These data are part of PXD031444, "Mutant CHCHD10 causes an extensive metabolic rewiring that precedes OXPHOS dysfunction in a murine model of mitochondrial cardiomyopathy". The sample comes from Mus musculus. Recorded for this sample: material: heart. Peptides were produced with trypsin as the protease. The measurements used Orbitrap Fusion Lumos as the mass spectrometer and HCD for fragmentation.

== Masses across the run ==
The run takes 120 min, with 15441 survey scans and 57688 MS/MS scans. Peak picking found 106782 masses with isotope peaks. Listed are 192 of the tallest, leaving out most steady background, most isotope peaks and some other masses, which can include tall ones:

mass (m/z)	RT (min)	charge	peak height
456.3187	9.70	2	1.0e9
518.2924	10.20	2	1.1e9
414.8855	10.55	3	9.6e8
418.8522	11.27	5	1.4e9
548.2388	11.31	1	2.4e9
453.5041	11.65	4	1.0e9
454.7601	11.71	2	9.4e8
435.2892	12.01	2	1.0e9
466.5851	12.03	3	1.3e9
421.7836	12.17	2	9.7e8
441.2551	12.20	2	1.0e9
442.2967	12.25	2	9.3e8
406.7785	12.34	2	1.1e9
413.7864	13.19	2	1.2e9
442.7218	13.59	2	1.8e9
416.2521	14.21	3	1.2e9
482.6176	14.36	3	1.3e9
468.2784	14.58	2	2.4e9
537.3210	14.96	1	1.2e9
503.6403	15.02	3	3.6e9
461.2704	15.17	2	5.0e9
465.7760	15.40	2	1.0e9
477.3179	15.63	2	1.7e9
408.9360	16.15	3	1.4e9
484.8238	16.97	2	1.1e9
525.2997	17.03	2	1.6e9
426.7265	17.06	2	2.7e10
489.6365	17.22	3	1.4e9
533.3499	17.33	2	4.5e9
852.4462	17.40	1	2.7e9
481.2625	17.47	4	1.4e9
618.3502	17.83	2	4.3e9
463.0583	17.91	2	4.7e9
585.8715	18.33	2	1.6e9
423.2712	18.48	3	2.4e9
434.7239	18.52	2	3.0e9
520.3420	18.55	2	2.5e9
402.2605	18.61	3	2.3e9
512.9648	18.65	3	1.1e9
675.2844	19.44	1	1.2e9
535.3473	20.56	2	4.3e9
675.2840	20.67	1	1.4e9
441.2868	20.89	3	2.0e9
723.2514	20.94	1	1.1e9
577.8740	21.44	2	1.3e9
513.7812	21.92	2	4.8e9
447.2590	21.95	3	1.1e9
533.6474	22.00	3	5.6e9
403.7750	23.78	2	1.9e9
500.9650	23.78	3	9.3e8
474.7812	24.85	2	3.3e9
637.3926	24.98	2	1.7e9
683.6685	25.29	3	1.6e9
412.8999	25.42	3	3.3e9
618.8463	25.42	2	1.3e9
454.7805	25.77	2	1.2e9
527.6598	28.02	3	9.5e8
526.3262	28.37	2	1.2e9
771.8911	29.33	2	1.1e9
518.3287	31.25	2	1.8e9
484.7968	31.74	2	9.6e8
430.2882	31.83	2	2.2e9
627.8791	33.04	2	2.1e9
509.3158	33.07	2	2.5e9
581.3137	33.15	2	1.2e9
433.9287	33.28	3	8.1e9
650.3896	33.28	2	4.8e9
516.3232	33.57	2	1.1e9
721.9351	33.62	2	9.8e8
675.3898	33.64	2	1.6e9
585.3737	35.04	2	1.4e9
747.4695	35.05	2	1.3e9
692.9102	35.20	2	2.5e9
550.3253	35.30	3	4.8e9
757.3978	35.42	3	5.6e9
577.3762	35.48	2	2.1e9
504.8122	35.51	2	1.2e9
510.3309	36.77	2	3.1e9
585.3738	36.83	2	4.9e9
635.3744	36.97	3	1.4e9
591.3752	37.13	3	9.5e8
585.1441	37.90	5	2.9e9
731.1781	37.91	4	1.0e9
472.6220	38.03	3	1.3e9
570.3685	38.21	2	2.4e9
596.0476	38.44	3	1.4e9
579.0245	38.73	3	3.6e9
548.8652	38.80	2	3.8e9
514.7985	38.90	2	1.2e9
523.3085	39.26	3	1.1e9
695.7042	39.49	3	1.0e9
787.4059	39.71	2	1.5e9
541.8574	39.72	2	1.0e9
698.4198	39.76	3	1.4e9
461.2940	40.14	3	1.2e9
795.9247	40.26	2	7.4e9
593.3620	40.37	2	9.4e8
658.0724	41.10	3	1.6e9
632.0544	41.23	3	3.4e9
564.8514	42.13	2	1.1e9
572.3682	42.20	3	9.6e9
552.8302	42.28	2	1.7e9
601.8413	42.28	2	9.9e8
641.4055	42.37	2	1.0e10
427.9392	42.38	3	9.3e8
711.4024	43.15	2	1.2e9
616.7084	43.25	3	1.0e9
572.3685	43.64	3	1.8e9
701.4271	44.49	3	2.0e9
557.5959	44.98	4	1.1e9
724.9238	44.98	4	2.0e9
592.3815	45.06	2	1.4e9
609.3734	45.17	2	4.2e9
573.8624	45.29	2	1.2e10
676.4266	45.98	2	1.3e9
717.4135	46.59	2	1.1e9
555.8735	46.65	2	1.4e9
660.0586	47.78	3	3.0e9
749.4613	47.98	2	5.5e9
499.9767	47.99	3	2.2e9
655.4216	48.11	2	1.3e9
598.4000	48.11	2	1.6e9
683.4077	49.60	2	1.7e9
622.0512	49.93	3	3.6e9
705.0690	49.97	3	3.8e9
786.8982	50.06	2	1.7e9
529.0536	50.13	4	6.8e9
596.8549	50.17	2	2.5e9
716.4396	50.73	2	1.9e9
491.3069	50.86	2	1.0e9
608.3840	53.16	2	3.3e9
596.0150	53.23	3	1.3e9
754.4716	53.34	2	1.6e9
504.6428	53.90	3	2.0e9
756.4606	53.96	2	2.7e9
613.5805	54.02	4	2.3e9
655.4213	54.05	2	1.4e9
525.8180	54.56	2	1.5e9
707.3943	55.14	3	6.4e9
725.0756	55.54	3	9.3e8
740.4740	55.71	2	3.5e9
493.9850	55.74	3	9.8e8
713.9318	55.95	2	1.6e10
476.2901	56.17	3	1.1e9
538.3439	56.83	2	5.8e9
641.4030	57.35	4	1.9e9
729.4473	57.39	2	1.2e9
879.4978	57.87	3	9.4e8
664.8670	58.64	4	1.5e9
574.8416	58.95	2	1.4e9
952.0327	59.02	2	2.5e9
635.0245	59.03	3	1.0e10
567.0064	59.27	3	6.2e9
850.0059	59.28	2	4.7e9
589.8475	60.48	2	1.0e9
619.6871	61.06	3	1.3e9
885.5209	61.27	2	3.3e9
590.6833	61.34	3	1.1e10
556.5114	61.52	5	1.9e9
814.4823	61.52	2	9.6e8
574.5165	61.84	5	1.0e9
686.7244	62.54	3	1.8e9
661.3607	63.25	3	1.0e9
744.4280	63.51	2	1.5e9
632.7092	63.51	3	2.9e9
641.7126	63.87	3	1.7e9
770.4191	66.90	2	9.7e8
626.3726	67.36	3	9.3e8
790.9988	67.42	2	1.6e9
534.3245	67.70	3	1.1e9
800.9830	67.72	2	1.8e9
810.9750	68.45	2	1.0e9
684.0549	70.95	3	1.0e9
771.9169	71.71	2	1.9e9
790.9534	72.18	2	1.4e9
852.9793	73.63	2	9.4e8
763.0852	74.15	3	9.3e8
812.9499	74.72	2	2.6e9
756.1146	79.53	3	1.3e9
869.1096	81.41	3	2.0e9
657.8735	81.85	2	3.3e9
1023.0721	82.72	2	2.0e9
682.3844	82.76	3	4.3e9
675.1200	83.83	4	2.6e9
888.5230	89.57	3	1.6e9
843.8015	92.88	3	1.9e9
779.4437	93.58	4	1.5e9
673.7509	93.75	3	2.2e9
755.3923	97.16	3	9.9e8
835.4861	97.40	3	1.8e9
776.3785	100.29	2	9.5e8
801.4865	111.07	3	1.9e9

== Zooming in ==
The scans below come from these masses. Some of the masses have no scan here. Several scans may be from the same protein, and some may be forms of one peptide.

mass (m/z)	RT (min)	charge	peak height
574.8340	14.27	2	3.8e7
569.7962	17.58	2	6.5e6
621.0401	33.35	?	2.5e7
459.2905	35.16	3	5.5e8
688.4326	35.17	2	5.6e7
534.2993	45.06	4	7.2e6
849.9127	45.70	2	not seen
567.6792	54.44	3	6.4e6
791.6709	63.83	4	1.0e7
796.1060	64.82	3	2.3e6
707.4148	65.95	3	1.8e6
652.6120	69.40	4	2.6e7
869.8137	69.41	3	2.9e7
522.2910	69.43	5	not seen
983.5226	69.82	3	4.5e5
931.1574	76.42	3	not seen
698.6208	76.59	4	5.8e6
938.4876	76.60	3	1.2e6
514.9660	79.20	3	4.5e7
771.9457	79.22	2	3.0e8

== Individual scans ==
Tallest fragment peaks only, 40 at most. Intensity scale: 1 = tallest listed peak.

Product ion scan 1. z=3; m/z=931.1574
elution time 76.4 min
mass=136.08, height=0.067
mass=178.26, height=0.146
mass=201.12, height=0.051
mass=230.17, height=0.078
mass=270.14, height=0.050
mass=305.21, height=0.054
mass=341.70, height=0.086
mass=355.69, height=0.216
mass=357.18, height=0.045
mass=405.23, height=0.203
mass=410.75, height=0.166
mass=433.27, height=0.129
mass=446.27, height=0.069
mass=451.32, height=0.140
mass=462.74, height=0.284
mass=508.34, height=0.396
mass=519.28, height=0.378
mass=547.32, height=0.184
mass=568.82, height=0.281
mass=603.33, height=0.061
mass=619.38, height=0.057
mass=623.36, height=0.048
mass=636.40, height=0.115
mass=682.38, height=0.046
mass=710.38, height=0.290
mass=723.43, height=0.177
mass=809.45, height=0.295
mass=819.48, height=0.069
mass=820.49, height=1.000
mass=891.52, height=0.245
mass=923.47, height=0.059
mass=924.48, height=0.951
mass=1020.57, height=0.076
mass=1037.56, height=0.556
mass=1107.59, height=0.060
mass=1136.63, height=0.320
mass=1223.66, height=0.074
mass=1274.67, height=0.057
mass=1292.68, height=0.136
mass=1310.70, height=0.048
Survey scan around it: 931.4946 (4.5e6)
Peptide: (+304.21)-QNYVDLVSSLSSSSEAPSQGK(+304.21)
Estimated confidence: confident
Source protein: Enoyl-CoA delta isomerase 2 (Eci2, Q9WUR2)
Fragment matches: 136.08 Imm-Y; 201.12 int. SL; 305.21 cleaved tag; 410.75 y5²⁺; 433.27 b1; 446.27 y6²⁺; 451.32 y1; 508.34 y2; 547.32 b2; 619.38 y3-NH3; 636.40 y3; 682.38 a3; 710.38 b3; 723.43 y4; 809.45 b4; 820.49 y5; 891.52 y6; 924.48 b5; 1020.57 y7; 1037.56 b6; 1107.59 y8; 1136.63 b7; 1223.66 b8; 1292.68 b9-H2O; 1310.70 b9

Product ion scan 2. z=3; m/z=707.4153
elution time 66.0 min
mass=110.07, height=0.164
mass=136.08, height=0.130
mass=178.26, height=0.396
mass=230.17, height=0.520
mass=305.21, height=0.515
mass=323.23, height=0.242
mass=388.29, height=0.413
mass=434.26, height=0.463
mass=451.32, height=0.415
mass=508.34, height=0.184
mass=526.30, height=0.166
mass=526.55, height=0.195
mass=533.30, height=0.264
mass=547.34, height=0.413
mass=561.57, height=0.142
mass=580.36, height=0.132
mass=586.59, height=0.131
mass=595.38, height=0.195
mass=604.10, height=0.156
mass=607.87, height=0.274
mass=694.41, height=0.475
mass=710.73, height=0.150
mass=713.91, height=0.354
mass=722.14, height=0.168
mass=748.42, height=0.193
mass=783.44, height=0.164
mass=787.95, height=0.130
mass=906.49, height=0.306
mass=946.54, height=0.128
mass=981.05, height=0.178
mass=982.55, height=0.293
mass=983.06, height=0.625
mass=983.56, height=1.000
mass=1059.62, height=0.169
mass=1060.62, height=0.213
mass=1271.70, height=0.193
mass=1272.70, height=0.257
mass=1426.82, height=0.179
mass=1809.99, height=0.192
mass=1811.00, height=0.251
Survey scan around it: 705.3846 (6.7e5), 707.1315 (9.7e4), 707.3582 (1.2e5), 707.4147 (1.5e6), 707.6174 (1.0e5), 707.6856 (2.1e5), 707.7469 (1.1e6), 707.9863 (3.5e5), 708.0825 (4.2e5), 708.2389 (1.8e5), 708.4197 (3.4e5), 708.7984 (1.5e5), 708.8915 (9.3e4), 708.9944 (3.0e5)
Peptide: (+304.21)-ELFPDW(+15.99)K(+304.21)EK(+304.21)
Estimated confidence: probable
Source protein: Electron transfer flavoprotein-ubiquinone oxidoreductase, mitochondrial (Etfdh, Q921G7)
Fragment matches: 305.21 cleaved tag; 434.26 b1; 451.32 y1; 547.34 b2; 580.36 y2; 607.87 y4²⁺; 694.41 b3; 713.91 y6²⁺; 906.49 b5; 1060.62 precursor²⁺; 1426.82 y6

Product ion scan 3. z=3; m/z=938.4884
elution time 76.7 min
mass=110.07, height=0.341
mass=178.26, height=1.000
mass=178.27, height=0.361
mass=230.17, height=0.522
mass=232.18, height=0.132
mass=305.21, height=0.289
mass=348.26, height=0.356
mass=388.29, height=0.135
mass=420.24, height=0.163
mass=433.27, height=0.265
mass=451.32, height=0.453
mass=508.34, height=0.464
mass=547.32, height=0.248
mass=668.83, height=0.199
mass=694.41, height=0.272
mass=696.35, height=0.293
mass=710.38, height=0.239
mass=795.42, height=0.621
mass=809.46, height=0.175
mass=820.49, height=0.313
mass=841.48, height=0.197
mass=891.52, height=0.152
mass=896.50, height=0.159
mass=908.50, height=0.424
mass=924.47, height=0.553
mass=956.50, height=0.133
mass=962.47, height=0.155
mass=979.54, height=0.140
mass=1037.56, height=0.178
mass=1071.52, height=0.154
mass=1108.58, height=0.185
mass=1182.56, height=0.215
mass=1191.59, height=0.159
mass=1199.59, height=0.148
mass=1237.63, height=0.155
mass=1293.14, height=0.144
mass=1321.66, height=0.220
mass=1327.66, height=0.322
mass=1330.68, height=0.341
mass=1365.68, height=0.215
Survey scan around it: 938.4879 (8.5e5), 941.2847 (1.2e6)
Compared with scan 1, this peptide measures about 21.99 Da heavier. The peaks in common include scan 1's b2, b3, b5, b6, y1, y2, y5 and y6.
Peptide: (+304.21)-QNYVDLVSSLSSSSEAPSQGK(+304.21) + a sodium ion in place of a proton (+21.982 Da) (site open)
Estimated confidence: probable
Source protein: Enoyl-CoA delta isomerase 2 (Eci2, Q9WUR2)
Fragment matches: 305.21 cleaved tag; 433.27 b1; 451.32 y1; 508.34 y2; 547.32 b2; 710.38 b3; 820.49 y5; 891.52 y6; 924.47 b5; 1037.56 b6; 1199.59 y9-NH3

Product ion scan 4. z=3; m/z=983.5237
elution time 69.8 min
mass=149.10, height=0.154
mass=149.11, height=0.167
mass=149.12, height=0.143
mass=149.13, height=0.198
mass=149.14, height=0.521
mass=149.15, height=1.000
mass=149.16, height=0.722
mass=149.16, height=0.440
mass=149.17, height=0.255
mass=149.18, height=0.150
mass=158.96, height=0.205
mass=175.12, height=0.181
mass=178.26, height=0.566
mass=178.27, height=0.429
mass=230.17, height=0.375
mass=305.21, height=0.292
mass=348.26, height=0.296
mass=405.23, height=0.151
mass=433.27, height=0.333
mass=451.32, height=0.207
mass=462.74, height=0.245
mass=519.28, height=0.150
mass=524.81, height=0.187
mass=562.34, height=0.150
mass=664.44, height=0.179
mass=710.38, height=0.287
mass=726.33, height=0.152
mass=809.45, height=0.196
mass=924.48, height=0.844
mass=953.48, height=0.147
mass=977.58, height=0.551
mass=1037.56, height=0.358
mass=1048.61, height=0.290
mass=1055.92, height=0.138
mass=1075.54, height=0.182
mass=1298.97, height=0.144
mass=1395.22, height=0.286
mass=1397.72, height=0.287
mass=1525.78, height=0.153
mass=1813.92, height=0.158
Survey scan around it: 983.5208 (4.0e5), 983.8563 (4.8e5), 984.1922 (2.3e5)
Compared with scan 1, this peptide measures about 157.10 Da heavier. Recurring here: that scan's b1, b3, b4, b5 and b6. Shifted by that mass, divided by the ion's charge: scan 1's y5 to 977.58 (y6 here), y6 to 1048.61 (y7 here), y6²⁺ to 524.81 (y7²⁺ here).
Peptide: (+304.21)-QNYVDLVSSLSSSSEAPSQ(+0.98)GK(+304.21)R
Estimated confidence: probable
Source protein: Enoyl-CoA delta isomerase 2 (Eci2, Q9WUR2)
Fragment matches: 175.12 y1; 305.21 cleaved tag; 433.27 b1; 524.81 y7²⁺; 664.44 y3; 710.38 b3; 809.45 b4; 924.48 b5; 977.58 y6; 1037.56 b6; 1048.61 y7; 1525.78 y12

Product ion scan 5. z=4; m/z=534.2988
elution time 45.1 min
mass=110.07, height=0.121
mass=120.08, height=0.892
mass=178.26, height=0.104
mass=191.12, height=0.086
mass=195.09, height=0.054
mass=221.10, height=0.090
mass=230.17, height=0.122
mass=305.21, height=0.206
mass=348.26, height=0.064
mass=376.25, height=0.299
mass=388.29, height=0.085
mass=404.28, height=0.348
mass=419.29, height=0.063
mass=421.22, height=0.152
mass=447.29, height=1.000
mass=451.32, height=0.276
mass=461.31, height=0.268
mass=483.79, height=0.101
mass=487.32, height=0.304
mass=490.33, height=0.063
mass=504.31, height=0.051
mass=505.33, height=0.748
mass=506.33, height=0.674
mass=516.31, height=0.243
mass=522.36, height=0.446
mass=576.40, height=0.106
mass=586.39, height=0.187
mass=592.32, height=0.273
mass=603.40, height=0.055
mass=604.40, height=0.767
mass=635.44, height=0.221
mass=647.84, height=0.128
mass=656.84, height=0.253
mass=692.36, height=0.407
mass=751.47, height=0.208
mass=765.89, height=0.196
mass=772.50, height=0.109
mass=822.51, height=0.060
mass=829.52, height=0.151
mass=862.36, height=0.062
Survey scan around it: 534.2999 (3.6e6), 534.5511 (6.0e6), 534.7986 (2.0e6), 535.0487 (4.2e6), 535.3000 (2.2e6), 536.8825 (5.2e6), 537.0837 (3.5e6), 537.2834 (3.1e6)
Peptide: (+304.21)-VTVFAEGC(+57.02)HGHLAK(+304.21)
Estimated confidence: confident
Source protein: Electron transfer flavoprotein-ubiquinone oxidoreductase, mitochondrial (Etfdh, Q921G7)
Fragment matches: 110.07 Imm-H; 120.08 Imm-F; 195.09 int. HG; 305.21 cleaved tag; 404.28 b1; 451.32 y1; 483.79 y6²⁺; 487.32 b2-H2O; 505.33 b2; 522.36 y2; 576.40 a3; 586.39 b3-H2O; 592.32 y8²⁺; 604.40 b3; 635.44 y3; 647.84 y9-H2O²⁺; 656.84 y9²⁺; 692.36 y10²⁺; 751.47 b4; 765.89 y11²⁺; 772.50 y4; 822.51 b5; 829.52 y5

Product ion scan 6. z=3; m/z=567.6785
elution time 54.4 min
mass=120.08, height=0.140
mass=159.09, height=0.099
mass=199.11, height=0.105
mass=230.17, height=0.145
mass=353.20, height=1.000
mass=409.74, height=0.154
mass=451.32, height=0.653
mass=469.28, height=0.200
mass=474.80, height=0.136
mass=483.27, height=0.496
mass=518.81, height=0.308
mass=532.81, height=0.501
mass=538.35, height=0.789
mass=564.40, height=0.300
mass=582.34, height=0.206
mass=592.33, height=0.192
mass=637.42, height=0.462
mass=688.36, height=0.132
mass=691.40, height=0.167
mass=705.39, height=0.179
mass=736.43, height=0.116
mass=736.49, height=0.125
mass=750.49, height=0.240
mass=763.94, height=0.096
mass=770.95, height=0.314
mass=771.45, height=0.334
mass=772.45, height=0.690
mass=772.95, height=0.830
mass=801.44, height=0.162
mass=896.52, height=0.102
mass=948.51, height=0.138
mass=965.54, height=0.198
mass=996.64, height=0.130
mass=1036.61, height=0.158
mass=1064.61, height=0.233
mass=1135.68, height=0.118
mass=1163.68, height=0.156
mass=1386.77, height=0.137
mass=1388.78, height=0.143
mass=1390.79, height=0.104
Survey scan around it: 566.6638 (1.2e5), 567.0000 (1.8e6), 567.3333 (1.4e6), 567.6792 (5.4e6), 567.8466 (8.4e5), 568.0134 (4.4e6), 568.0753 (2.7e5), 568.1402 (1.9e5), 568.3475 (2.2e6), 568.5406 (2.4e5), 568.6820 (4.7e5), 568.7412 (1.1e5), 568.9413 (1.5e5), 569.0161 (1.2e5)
Peptide: (+304.21)-REDLFVVSK(+304.21)
Estimated confidence: confident
Source protein: 1,5-anhydro-D-fructose reductase (Akr1e2, Q9DCT1)
Fragment matches: 120.08 Imm-F; 353.20 b3²⁺; 409.74 b4²⁺; 451.32 y1; 483.27 b5²⁺; 532.81 b6²⁺; 538.35 y2; 582.34 b7²⁺; 637.42 y3; 688.36 b3-NH3; 705.39 b3; 736.49 y4; 801.44 b4-NH3; 948.51 b5-NH3; 965.54 b5; 996.64 y6; 1036.61 a6; 1064.61 b6; 1135.68 a7; 1163.68 b7

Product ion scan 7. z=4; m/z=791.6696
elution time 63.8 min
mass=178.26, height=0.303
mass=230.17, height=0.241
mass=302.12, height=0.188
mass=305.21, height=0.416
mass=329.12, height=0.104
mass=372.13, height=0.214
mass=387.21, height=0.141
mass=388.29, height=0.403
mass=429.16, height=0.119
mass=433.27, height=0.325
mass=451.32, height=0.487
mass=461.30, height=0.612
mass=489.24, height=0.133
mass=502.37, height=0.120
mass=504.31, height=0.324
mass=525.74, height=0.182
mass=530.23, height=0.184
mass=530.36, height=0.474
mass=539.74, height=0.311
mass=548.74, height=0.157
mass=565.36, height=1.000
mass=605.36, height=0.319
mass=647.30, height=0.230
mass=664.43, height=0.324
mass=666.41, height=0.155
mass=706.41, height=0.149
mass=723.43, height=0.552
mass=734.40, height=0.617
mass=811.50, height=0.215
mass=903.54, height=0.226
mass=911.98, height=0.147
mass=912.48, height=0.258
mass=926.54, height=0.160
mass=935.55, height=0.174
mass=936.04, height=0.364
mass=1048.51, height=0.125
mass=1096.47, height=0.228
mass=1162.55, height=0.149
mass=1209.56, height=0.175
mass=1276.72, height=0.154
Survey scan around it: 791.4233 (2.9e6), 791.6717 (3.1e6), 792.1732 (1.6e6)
Peptide: (+304.21)-QATEGPC(+57.02)NMPK(+304.21)P(+15.99)GMLDFVNK(+304.21) selected as M+1
Estimated confidence: possible
Close rivals: (+304.21)-QATEGPC(+57.02)NMPK(+304.21)PGM(+15.99)LDFVNK(+304.21) selected as M+1 [possible]
The site of the modification is ambiguous.
Source protein: Enoyl-CoA delta isomerase 2 (Eci2, Q9WUR2)
Fragment matches, assuming the first: 302.12 int. P(+15.99)GM; 305.21 cleaved tag; 372.13 int. PC(+57.02)N; 429.16 int. GPC(+57.02)N; 433.27 b1; 451.32 y1; 504.31 b2; 530.23 int. P(+15.99)GMLD; 565.36 y2; 605.36 b3; 664.43 y3; 706.41 a4; 734.40 b4; 811.50 y4; 911.98 b11²⁺; 912.48 b11²⁺ isotope; 926.54 y5; 935.55 y11²⁺; 936.04 y11²⁺ isotope; 1048.51 b7; 1162.55 b8

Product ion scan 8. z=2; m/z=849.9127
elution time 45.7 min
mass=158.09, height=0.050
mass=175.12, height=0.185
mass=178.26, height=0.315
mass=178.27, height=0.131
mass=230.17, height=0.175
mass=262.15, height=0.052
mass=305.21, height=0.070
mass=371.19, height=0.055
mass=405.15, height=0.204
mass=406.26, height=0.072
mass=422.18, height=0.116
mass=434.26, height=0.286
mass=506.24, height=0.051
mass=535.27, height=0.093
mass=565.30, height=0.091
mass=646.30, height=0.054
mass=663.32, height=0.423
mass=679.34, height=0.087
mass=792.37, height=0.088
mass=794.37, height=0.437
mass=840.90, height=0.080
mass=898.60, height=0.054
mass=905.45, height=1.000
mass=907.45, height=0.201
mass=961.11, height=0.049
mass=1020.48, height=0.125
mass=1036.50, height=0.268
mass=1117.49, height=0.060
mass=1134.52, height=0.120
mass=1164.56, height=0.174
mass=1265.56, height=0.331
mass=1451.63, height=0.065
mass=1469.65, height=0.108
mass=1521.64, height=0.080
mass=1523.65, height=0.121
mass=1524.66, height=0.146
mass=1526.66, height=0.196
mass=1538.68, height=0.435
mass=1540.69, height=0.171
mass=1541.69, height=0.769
Peptide: (+304.21)-EMNDIEQIC(+57.02)SR
Estimated confidence: confident
Source protein: Xaa-Pro aminopeptidase 3 (Xpnpep3, B7ZMP1)
Fragment matches: 158.09 y1-NH3; 175.12 y1; 262.15 y2; 305.21 cleaved tag; 371.19 int. IEQ; 405.15 y3-NH3; 406.26 a1; 422.18 y3; 434.26 b1; 535.27 y4; 565.30 b2; 646.30 y5-NH3; 663.32 y5; 679.34 b3; 792.37 y6; 794.37 b4; 840.90 precursor-H2O²⁺; 905.45 y7; 907.45 b5; 1020.48 y8; 1036.50 b6; 1117.49 y9-NH3; 1134.52 y9; 1164.56 b7; 1265.56 y10

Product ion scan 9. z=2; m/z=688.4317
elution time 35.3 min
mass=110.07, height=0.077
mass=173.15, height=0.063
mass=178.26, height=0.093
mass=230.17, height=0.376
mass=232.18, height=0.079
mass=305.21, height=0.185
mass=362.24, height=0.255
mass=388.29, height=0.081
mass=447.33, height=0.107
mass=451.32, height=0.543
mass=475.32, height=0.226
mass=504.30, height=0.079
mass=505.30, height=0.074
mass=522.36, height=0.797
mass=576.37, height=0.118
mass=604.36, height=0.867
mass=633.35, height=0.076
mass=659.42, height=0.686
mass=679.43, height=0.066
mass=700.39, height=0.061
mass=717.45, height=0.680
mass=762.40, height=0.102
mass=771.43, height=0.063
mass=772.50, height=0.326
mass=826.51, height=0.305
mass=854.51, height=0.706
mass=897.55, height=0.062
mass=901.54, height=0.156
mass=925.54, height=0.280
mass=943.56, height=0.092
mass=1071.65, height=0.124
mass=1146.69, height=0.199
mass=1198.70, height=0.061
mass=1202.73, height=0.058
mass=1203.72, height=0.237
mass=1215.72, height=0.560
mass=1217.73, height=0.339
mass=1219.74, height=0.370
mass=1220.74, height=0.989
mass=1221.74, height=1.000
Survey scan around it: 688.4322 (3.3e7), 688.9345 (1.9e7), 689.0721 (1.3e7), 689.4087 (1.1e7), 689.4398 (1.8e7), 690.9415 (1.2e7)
Peptide: (+304.21)-GLELHAK(+304.21)
Estimated confidence: confident
Source protein: Electron transfer flavoprotein-ubiquinone oxidoreductase, mitochondrial (Etfdh, Q921G7)
Fragment matches: 110.07 Imm-H; 305.21 cleaved tag; 362.24 b1; 447.33 a2; 451.32 y1; 475.32 b2; 522.36 y2; 576.37 a3; 604.36 b3; 659.42 y3; 679.43 precursor-H2O²⁺; 717.45 b4; 772.50 y4; 826.51 a5; 854.51 b5; 897.55 a6; 901.54 y5; 925.54 b6

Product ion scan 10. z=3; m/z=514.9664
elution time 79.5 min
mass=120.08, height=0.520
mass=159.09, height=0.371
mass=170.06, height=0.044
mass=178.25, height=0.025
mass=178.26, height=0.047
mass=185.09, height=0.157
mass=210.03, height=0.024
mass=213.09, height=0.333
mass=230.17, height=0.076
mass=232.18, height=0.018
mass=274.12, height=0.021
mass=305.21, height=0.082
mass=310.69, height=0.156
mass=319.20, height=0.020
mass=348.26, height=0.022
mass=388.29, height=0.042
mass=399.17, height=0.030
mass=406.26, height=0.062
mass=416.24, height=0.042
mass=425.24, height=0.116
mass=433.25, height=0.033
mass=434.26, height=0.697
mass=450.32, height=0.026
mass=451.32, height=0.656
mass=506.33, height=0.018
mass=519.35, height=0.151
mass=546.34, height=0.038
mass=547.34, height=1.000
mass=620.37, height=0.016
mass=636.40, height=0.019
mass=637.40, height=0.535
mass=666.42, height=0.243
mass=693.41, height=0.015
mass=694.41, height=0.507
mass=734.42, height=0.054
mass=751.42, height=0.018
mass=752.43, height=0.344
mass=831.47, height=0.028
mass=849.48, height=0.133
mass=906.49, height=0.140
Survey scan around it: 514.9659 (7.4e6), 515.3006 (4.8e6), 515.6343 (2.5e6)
Against scan 2, this peptide measures about 577.35 Da lighter. Shared peaks include scan 2's b1, b2, b3, b5 and y1. Moved by the same mass, divided by the ion's charge: that scan's y4²⁺ to 319.20 (y2²⁺ here), y6 to 849.48 (y4 here), y6²⁺ to 425.24 (y4²⁺ here).
Peptide: (+304.21)-ELFPDWK(+304.21)
Estimated confidence: confident
Source protein: Electron transfer flavoprotein-ubiquinone oxidoreductase, mitochondrial (Etfdh, Q921G7)
Fragment matches: 120.08 Imm-F; 159.09 Imm-W; 185.09 int. PD-CO; 213.09 int. PD; 305.21 cleaved tag; 310.69 y2-NH3²⁺; 319.20 y2²⁺; 399.17 int. PDW; 406.26 a1; 416.24 y4-H2O²⁺; 425.24 y4²⁺; 434.26 b1; 451.32 y1; 519.35 a2; 547.34 b2; 620.37 y2-NH3; 637.40 y2; 666.42 a3; 694.41 b3; 734.42 y3-H2O; 752.43 y3; 831.47 y4-H2O; 849.48 y4; 906.49 b5

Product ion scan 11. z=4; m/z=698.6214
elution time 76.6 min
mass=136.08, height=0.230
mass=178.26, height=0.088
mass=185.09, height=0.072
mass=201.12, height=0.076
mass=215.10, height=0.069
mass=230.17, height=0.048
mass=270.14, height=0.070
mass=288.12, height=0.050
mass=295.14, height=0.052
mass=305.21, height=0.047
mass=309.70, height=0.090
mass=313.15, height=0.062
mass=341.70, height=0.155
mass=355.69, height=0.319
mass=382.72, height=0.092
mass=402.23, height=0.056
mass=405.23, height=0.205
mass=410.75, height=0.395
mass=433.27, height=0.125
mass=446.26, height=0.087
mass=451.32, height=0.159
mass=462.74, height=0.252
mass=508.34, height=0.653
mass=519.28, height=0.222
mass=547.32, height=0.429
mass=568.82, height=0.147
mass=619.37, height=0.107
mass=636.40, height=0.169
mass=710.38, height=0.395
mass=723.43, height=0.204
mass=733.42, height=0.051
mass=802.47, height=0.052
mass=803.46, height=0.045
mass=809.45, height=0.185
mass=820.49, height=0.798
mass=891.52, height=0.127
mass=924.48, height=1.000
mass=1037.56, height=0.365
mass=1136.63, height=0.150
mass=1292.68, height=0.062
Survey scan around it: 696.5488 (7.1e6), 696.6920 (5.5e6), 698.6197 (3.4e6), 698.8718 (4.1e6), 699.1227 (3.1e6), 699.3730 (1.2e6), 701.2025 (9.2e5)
The same neutral mass as scan 1, at another charge and at about the same time. Recurring here: that scan's y1, y2, y3, y4, y5, y5²⁺, y6 and y6²⁺.
Peptide: (+304.21)-QNYVDLVSSLSSSSEAPSQGK(+304.21)
Estimated confidence: confident
Source protein: Enoyl-CoA delta isomerase 2 (Eci2, Q9WUR2)
Fragment matches: 136.08 Imm-Y; 185.09 int. PS; 201.12 int. SL; 215.10 int. VD; 288.12 int. SEA; 295.14 int. PSQ-H2O; 305.21 cleaved tag; 313.15 int. PSQ; 402.23 y5-NH3²⁺; 410.75 y5²⁺; 433.27 b1; 446.26 y6²⁺; 451.32 y1; 508.34 y2; 547.32 b2; 619.37 y3-NH3; 636.40 y3; 710.38 b3; 723.43 y4; 802.47 y5-H2O; 803.46 y5-NH3; 809.45 b4; 820.49 y5; 891.52 y6; 924.48 b5; 1037.56 b6; 1136.63 b7; 1292.68 b9-H2O

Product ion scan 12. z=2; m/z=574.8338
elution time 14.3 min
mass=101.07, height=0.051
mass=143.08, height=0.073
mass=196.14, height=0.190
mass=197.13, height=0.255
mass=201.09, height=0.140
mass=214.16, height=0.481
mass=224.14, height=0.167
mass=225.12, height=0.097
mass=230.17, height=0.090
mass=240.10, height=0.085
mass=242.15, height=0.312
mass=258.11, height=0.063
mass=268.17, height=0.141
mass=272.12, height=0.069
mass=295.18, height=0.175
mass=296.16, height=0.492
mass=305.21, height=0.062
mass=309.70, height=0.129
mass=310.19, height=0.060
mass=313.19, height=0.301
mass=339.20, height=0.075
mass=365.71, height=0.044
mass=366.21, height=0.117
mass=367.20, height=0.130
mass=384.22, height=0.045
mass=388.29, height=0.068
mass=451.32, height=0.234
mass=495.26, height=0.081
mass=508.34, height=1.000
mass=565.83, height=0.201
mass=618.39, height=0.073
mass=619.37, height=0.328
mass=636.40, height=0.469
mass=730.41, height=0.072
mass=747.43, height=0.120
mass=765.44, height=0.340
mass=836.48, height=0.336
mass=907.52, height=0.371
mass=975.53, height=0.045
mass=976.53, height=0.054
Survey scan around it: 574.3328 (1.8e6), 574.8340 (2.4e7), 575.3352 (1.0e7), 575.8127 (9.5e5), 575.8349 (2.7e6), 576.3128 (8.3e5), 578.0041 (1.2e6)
Peptide: QLAAEQGK(+304.21)
Estimated confidence: confident
Source protein: Electron transfer flavoprotein-ubiquinone oxidoreductase, mitochondrial (Etfdh, Q921G7)
Fragment matches: 101.07 a1; 143.08 int. AA; 201.09 int. AE; 214.16 a2; 224.14 b2-H2O; 225.12 b2-NH3; 240.10 int. EQ-H2O; 242.15 b2; 258.11 int. EQ; 272.12 int. AAE; 295.18 b3-H2O; 296.16 b3-NH3; 305.21 cleaved tag; 313.19 b3; 366.21 b4-H2O; 367.20 b4-NH3; 384.22 b4; 451.32 y1; 495.26 b5-H2O; 508.34 y2; 565.83 precursor-H2O²⁺; 618.39 y3-H2O; 619.37 y3-NH3; 636.40 y3; 747.43 y4-H2O; 765.44 y4; 836.48 y5; 907.52 y6

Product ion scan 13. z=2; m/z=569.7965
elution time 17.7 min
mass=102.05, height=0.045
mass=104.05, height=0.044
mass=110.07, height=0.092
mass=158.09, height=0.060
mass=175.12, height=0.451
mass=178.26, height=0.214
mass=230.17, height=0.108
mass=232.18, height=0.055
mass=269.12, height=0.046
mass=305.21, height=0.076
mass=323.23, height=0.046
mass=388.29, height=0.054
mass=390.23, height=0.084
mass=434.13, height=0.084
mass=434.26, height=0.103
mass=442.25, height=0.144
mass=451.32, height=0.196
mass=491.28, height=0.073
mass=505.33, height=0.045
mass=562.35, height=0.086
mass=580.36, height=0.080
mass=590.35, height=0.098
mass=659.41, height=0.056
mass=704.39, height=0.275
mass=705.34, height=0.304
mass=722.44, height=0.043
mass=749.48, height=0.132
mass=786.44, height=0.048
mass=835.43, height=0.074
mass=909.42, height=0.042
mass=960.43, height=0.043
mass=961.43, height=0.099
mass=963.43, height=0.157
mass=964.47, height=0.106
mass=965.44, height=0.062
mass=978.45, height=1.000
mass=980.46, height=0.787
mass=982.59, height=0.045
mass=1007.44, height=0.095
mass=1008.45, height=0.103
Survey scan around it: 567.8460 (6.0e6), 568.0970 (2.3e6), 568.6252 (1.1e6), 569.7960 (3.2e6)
Peptide: (+304.21)-EGVNMER
Estimated confidence: confident
Source protein: Electron transfer flavoprotein-ubiquinone oxidoreductase, mitochondrial (Etfdh, Q921G7)
Fragment matches: 102.05 Imm-E; 104.05 Imm-M; 158.09 y1-NH3; 175.12 y1; 305.21 cleaved tag; 434.26 b1; 491.28 b2; 562.35 a3; 590.35 b3; 704.39 b4; 705.34 y6; 835.43 b5; 964.47 b6

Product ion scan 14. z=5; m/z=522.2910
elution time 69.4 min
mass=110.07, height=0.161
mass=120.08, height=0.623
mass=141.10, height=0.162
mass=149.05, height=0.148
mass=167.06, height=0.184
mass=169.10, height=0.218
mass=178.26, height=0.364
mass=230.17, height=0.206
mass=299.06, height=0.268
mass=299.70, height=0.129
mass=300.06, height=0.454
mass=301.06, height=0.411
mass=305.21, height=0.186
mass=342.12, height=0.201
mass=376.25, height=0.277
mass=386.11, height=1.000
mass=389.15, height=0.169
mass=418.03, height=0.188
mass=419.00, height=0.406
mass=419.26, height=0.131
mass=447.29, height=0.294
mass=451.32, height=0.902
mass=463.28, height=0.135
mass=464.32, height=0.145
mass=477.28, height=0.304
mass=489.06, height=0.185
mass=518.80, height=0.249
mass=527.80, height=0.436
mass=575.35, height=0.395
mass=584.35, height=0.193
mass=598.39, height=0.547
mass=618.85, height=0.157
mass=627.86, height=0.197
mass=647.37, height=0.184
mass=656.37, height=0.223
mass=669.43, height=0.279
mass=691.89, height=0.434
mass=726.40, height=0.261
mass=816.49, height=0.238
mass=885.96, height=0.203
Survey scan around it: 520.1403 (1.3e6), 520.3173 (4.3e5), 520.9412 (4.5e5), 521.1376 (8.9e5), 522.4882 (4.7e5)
Peptide: (+304.21)-AAQIGAHTLSGAC(+57.02)LDPAAFK(+304.21)
Estimated confidence: confident
Source protein: Electron transfer flavoprotein-ubiquinone oxidoreductase, mitochondrial (Etfdh, Q921G7)
Fragment matches: 110.07 Imm-H; 120.08 Imm-F; 141.10 int. PA-CO; 169.10 int. PA; 299.70 y2²⁺; 305.21 cleaved tag; 376.25 b1; 389.15 int. C(+57.02)LD; 419.26 y5²⁺; 447.29 b2; 451.32 y1; 477.28 b7²⁺; 518.80 b8-H2O²⁺; 527.80 b8²⁺; 575.35 b3; 584.35 b9²⁺; 598.39 y2; 618.85 b10-H2O²⁺; 627.86 b10²⁺; 647.37 b11-H2O²⁺; 656.37 b11²⁺; 669.43 y3; 691.89 b12²⁺; 816.49 b6; 885.96 b15²⁺

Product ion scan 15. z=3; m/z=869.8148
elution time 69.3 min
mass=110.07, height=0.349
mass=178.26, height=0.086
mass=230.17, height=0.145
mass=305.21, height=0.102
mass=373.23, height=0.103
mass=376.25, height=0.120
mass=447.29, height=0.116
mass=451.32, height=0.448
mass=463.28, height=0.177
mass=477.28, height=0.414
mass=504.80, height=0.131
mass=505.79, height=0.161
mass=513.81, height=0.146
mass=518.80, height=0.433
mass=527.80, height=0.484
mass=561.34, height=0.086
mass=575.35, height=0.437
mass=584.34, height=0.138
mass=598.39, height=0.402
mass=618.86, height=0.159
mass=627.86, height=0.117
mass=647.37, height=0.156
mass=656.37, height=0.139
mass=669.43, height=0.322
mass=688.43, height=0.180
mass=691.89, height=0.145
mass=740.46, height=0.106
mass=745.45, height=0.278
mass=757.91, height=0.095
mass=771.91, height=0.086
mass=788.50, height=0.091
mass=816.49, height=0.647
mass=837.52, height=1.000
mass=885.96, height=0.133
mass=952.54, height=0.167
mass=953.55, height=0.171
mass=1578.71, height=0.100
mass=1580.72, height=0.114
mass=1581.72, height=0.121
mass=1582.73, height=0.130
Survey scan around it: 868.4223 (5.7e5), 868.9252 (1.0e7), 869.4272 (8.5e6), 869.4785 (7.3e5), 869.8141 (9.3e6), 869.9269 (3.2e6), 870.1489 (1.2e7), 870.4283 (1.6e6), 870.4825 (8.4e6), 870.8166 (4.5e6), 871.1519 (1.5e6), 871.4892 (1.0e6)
The same neutral mass as scan 14, at another charge and at about the same time. Recurring here: scan 14's b9²⁺, b10²⁺, b11²⁺, b12²⁺, b15²⁺, y1, y2 and y3.
Peptide: (+304.21)-AAQIGAHTLSGAC(+57.02)LDPAAFK(+304.21)
Estimated confidence: confident
Source protein: Electron transfer flavoprotein-ubiquinone oxidoreductase, mitochondrial (Etfdh, Q921G7)
Fragment matches: 110.07 Imm-H; 305.21 cleaved tag; 376.25 b1; 447.29 b2; 451.32 y1; 477.28 b7²⁺; 518.80 b8-H2O²⁺; 527.80 b8²⁺; 575.35 b3; 584.34 b9²⁺; 598.39 y2; 618.86 b10-H2O²⁺; 627.86 b10²⁺; 647.37 b11-H2O²⁺; 656.37 b11²⁺; 669.43 y3; 688.43 b4; 691.89 b12²⁺; 740.46 y4; 745.45 b5; 771.91 b13²⁺; 788.50 a6; 816.49 b6; 837.52 y5; 885.96 b15²⁺; 952.54 y6; 953.55 b7

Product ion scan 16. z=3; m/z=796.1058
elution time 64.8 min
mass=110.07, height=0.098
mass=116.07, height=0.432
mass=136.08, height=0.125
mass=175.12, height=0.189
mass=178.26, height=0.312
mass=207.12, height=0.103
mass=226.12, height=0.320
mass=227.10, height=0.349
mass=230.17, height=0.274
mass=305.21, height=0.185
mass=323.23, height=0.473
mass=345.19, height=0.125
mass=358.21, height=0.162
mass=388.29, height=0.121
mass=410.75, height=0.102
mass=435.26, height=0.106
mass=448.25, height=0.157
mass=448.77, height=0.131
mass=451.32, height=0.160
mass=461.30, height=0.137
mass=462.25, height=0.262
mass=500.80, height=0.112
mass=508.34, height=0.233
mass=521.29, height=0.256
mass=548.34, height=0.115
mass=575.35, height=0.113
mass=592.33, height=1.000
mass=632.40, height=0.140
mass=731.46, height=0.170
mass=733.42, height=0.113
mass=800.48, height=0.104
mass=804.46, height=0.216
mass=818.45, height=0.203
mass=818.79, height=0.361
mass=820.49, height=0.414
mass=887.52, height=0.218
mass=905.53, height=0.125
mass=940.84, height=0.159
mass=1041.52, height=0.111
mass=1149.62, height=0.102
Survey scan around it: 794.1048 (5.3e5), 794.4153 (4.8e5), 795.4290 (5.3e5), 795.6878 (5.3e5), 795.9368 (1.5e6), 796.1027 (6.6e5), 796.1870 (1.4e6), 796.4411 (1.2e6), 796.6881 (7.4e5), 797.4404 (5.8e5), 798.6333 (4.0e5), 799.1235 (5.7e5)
Relative to scan 1, the neutral mass is about 405.15 Da lighter. The peaks in common include that scan's y1, y2, y5 and y5²⁺. Shifted by that mass: scan 1's b6 to 632.40 (b3 here), b7 to 731.46 (b4 here), b9 to 905.53 (b6 here).
Peptide: (+304.21)-VDLVSSLSSSSEAPSQGK(+304.21)
Estimated confidence: probable
Source protein: Enoyl-CoA delta isomerase 2 (Eci2, Q9WUR2) (or a close relative)
Fragment matches: 305.21 cleaved tag; 410.75 y5²⁺; 451.32 y1; 508.34 y2; 632.40 b3; 731.46 b4; 800.48 b5-H2O; 820.49 y5; 887.52 b6-H2O; 905.53 b6

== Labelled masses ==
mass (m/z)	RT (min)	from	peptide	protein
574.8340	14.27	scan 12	QLAAEQGK(+304.21)	Etfdh
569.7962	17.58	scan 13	(+304.21)-EGVNMER	Etfdh
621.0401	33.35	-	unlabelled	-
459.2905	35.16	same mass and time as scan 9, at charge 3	(+304.21)-GLELHAK(+304.21)	Etfdh
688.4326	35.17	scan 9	(+304.21)-GLELHAK(+304.21)	Etfdh
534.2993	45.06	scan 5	(+304.21)-VTVFAEGC(+57.02)HGHLAK(+304.21)	Etfdh
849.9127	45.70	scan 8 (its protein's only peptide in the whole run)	(+304.21)-EMNDIEQIC(+57.02)SR	Xpnpep3 (rests on one peptide)
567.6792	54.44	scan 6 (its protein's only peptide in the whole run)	(+304.21)-REDLFVVSK(+304.21)	Akr1e2 (rests on one peptide)
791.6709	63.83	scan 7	(+304.21)-QATEGPC(+57.02)NMPK(+304.21)P(+15.99)GMLDFVNK(+304.21) selected as M+1 (site uncertain)	Eci2
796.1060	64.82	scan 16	(+304.21)-VDLVSSLSSSSEAPSQGK(+304.21)	Eci2 (or a close relative)
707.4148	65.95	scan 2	(+304.21)-ELFPDW(+15.99)K(+304.21)EK(+304.21)	Etfdh
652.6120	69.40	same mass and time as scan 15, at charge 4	(+304.21)-AAQIGAHTLSGAC(+57.02)LDPAAFK(+304.21)	Etfdh
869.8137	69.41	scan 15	(+304.21)-AAQIGAHTLSGAC(+57.02)LDPAAFK(+304.21)	Etfdh
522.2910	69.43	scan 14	(+304.21)-AAQIGAHTLSGAC(+57.02)LDPAAFK(+304.21)	Etfdh
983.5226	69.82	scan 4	(+304.21)-QNYVDLVSSLSSSSEAPSQ(+0.98)GK(+304.21)R	Eci2
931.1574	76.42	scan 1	(+304.21)-QNYVDLVSSLSSSSEAPSQGK(+304.21)	Eci2
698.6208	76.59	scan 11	(+304.21)-QNYVDLVSSLSSSSEAPSQGK(+304.21)	Eci2
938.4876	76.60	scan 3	(+304.21)-QNYVDLVSSLSSSSEAPSQGK(+304.21) + a sodium ion in place of a proton (+21.982 Da) (site open)	Eci2
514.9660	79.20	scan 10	(+304.21)-ELFPDWK(+304.21)	Etfdh
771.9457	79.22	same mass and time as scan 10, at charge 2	(+304.21)-ELFPDWK(+304.21)	Etfdh

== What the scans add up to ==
- Scans 1, 3, 4, 7, 11 and 16: 4 peptides of Enoyl-CoA delta isomerase 2 (Eci2, Q9WUR2). These scans cover residues 69-88 and 107-128 of its 391 residues. 1 of the peptides could also come from a close relative.
- Scans 2, 5, 9, 10, 12, 13, 14 and 15: 7 peptides of Electron transfer flavoprotein-ubiquinone oxidoreductase, mitochondrial (Etfdh, Q921G7). These scans cover residues 57-63, 88-95, 105-133 and 233-253 of its 616 residues.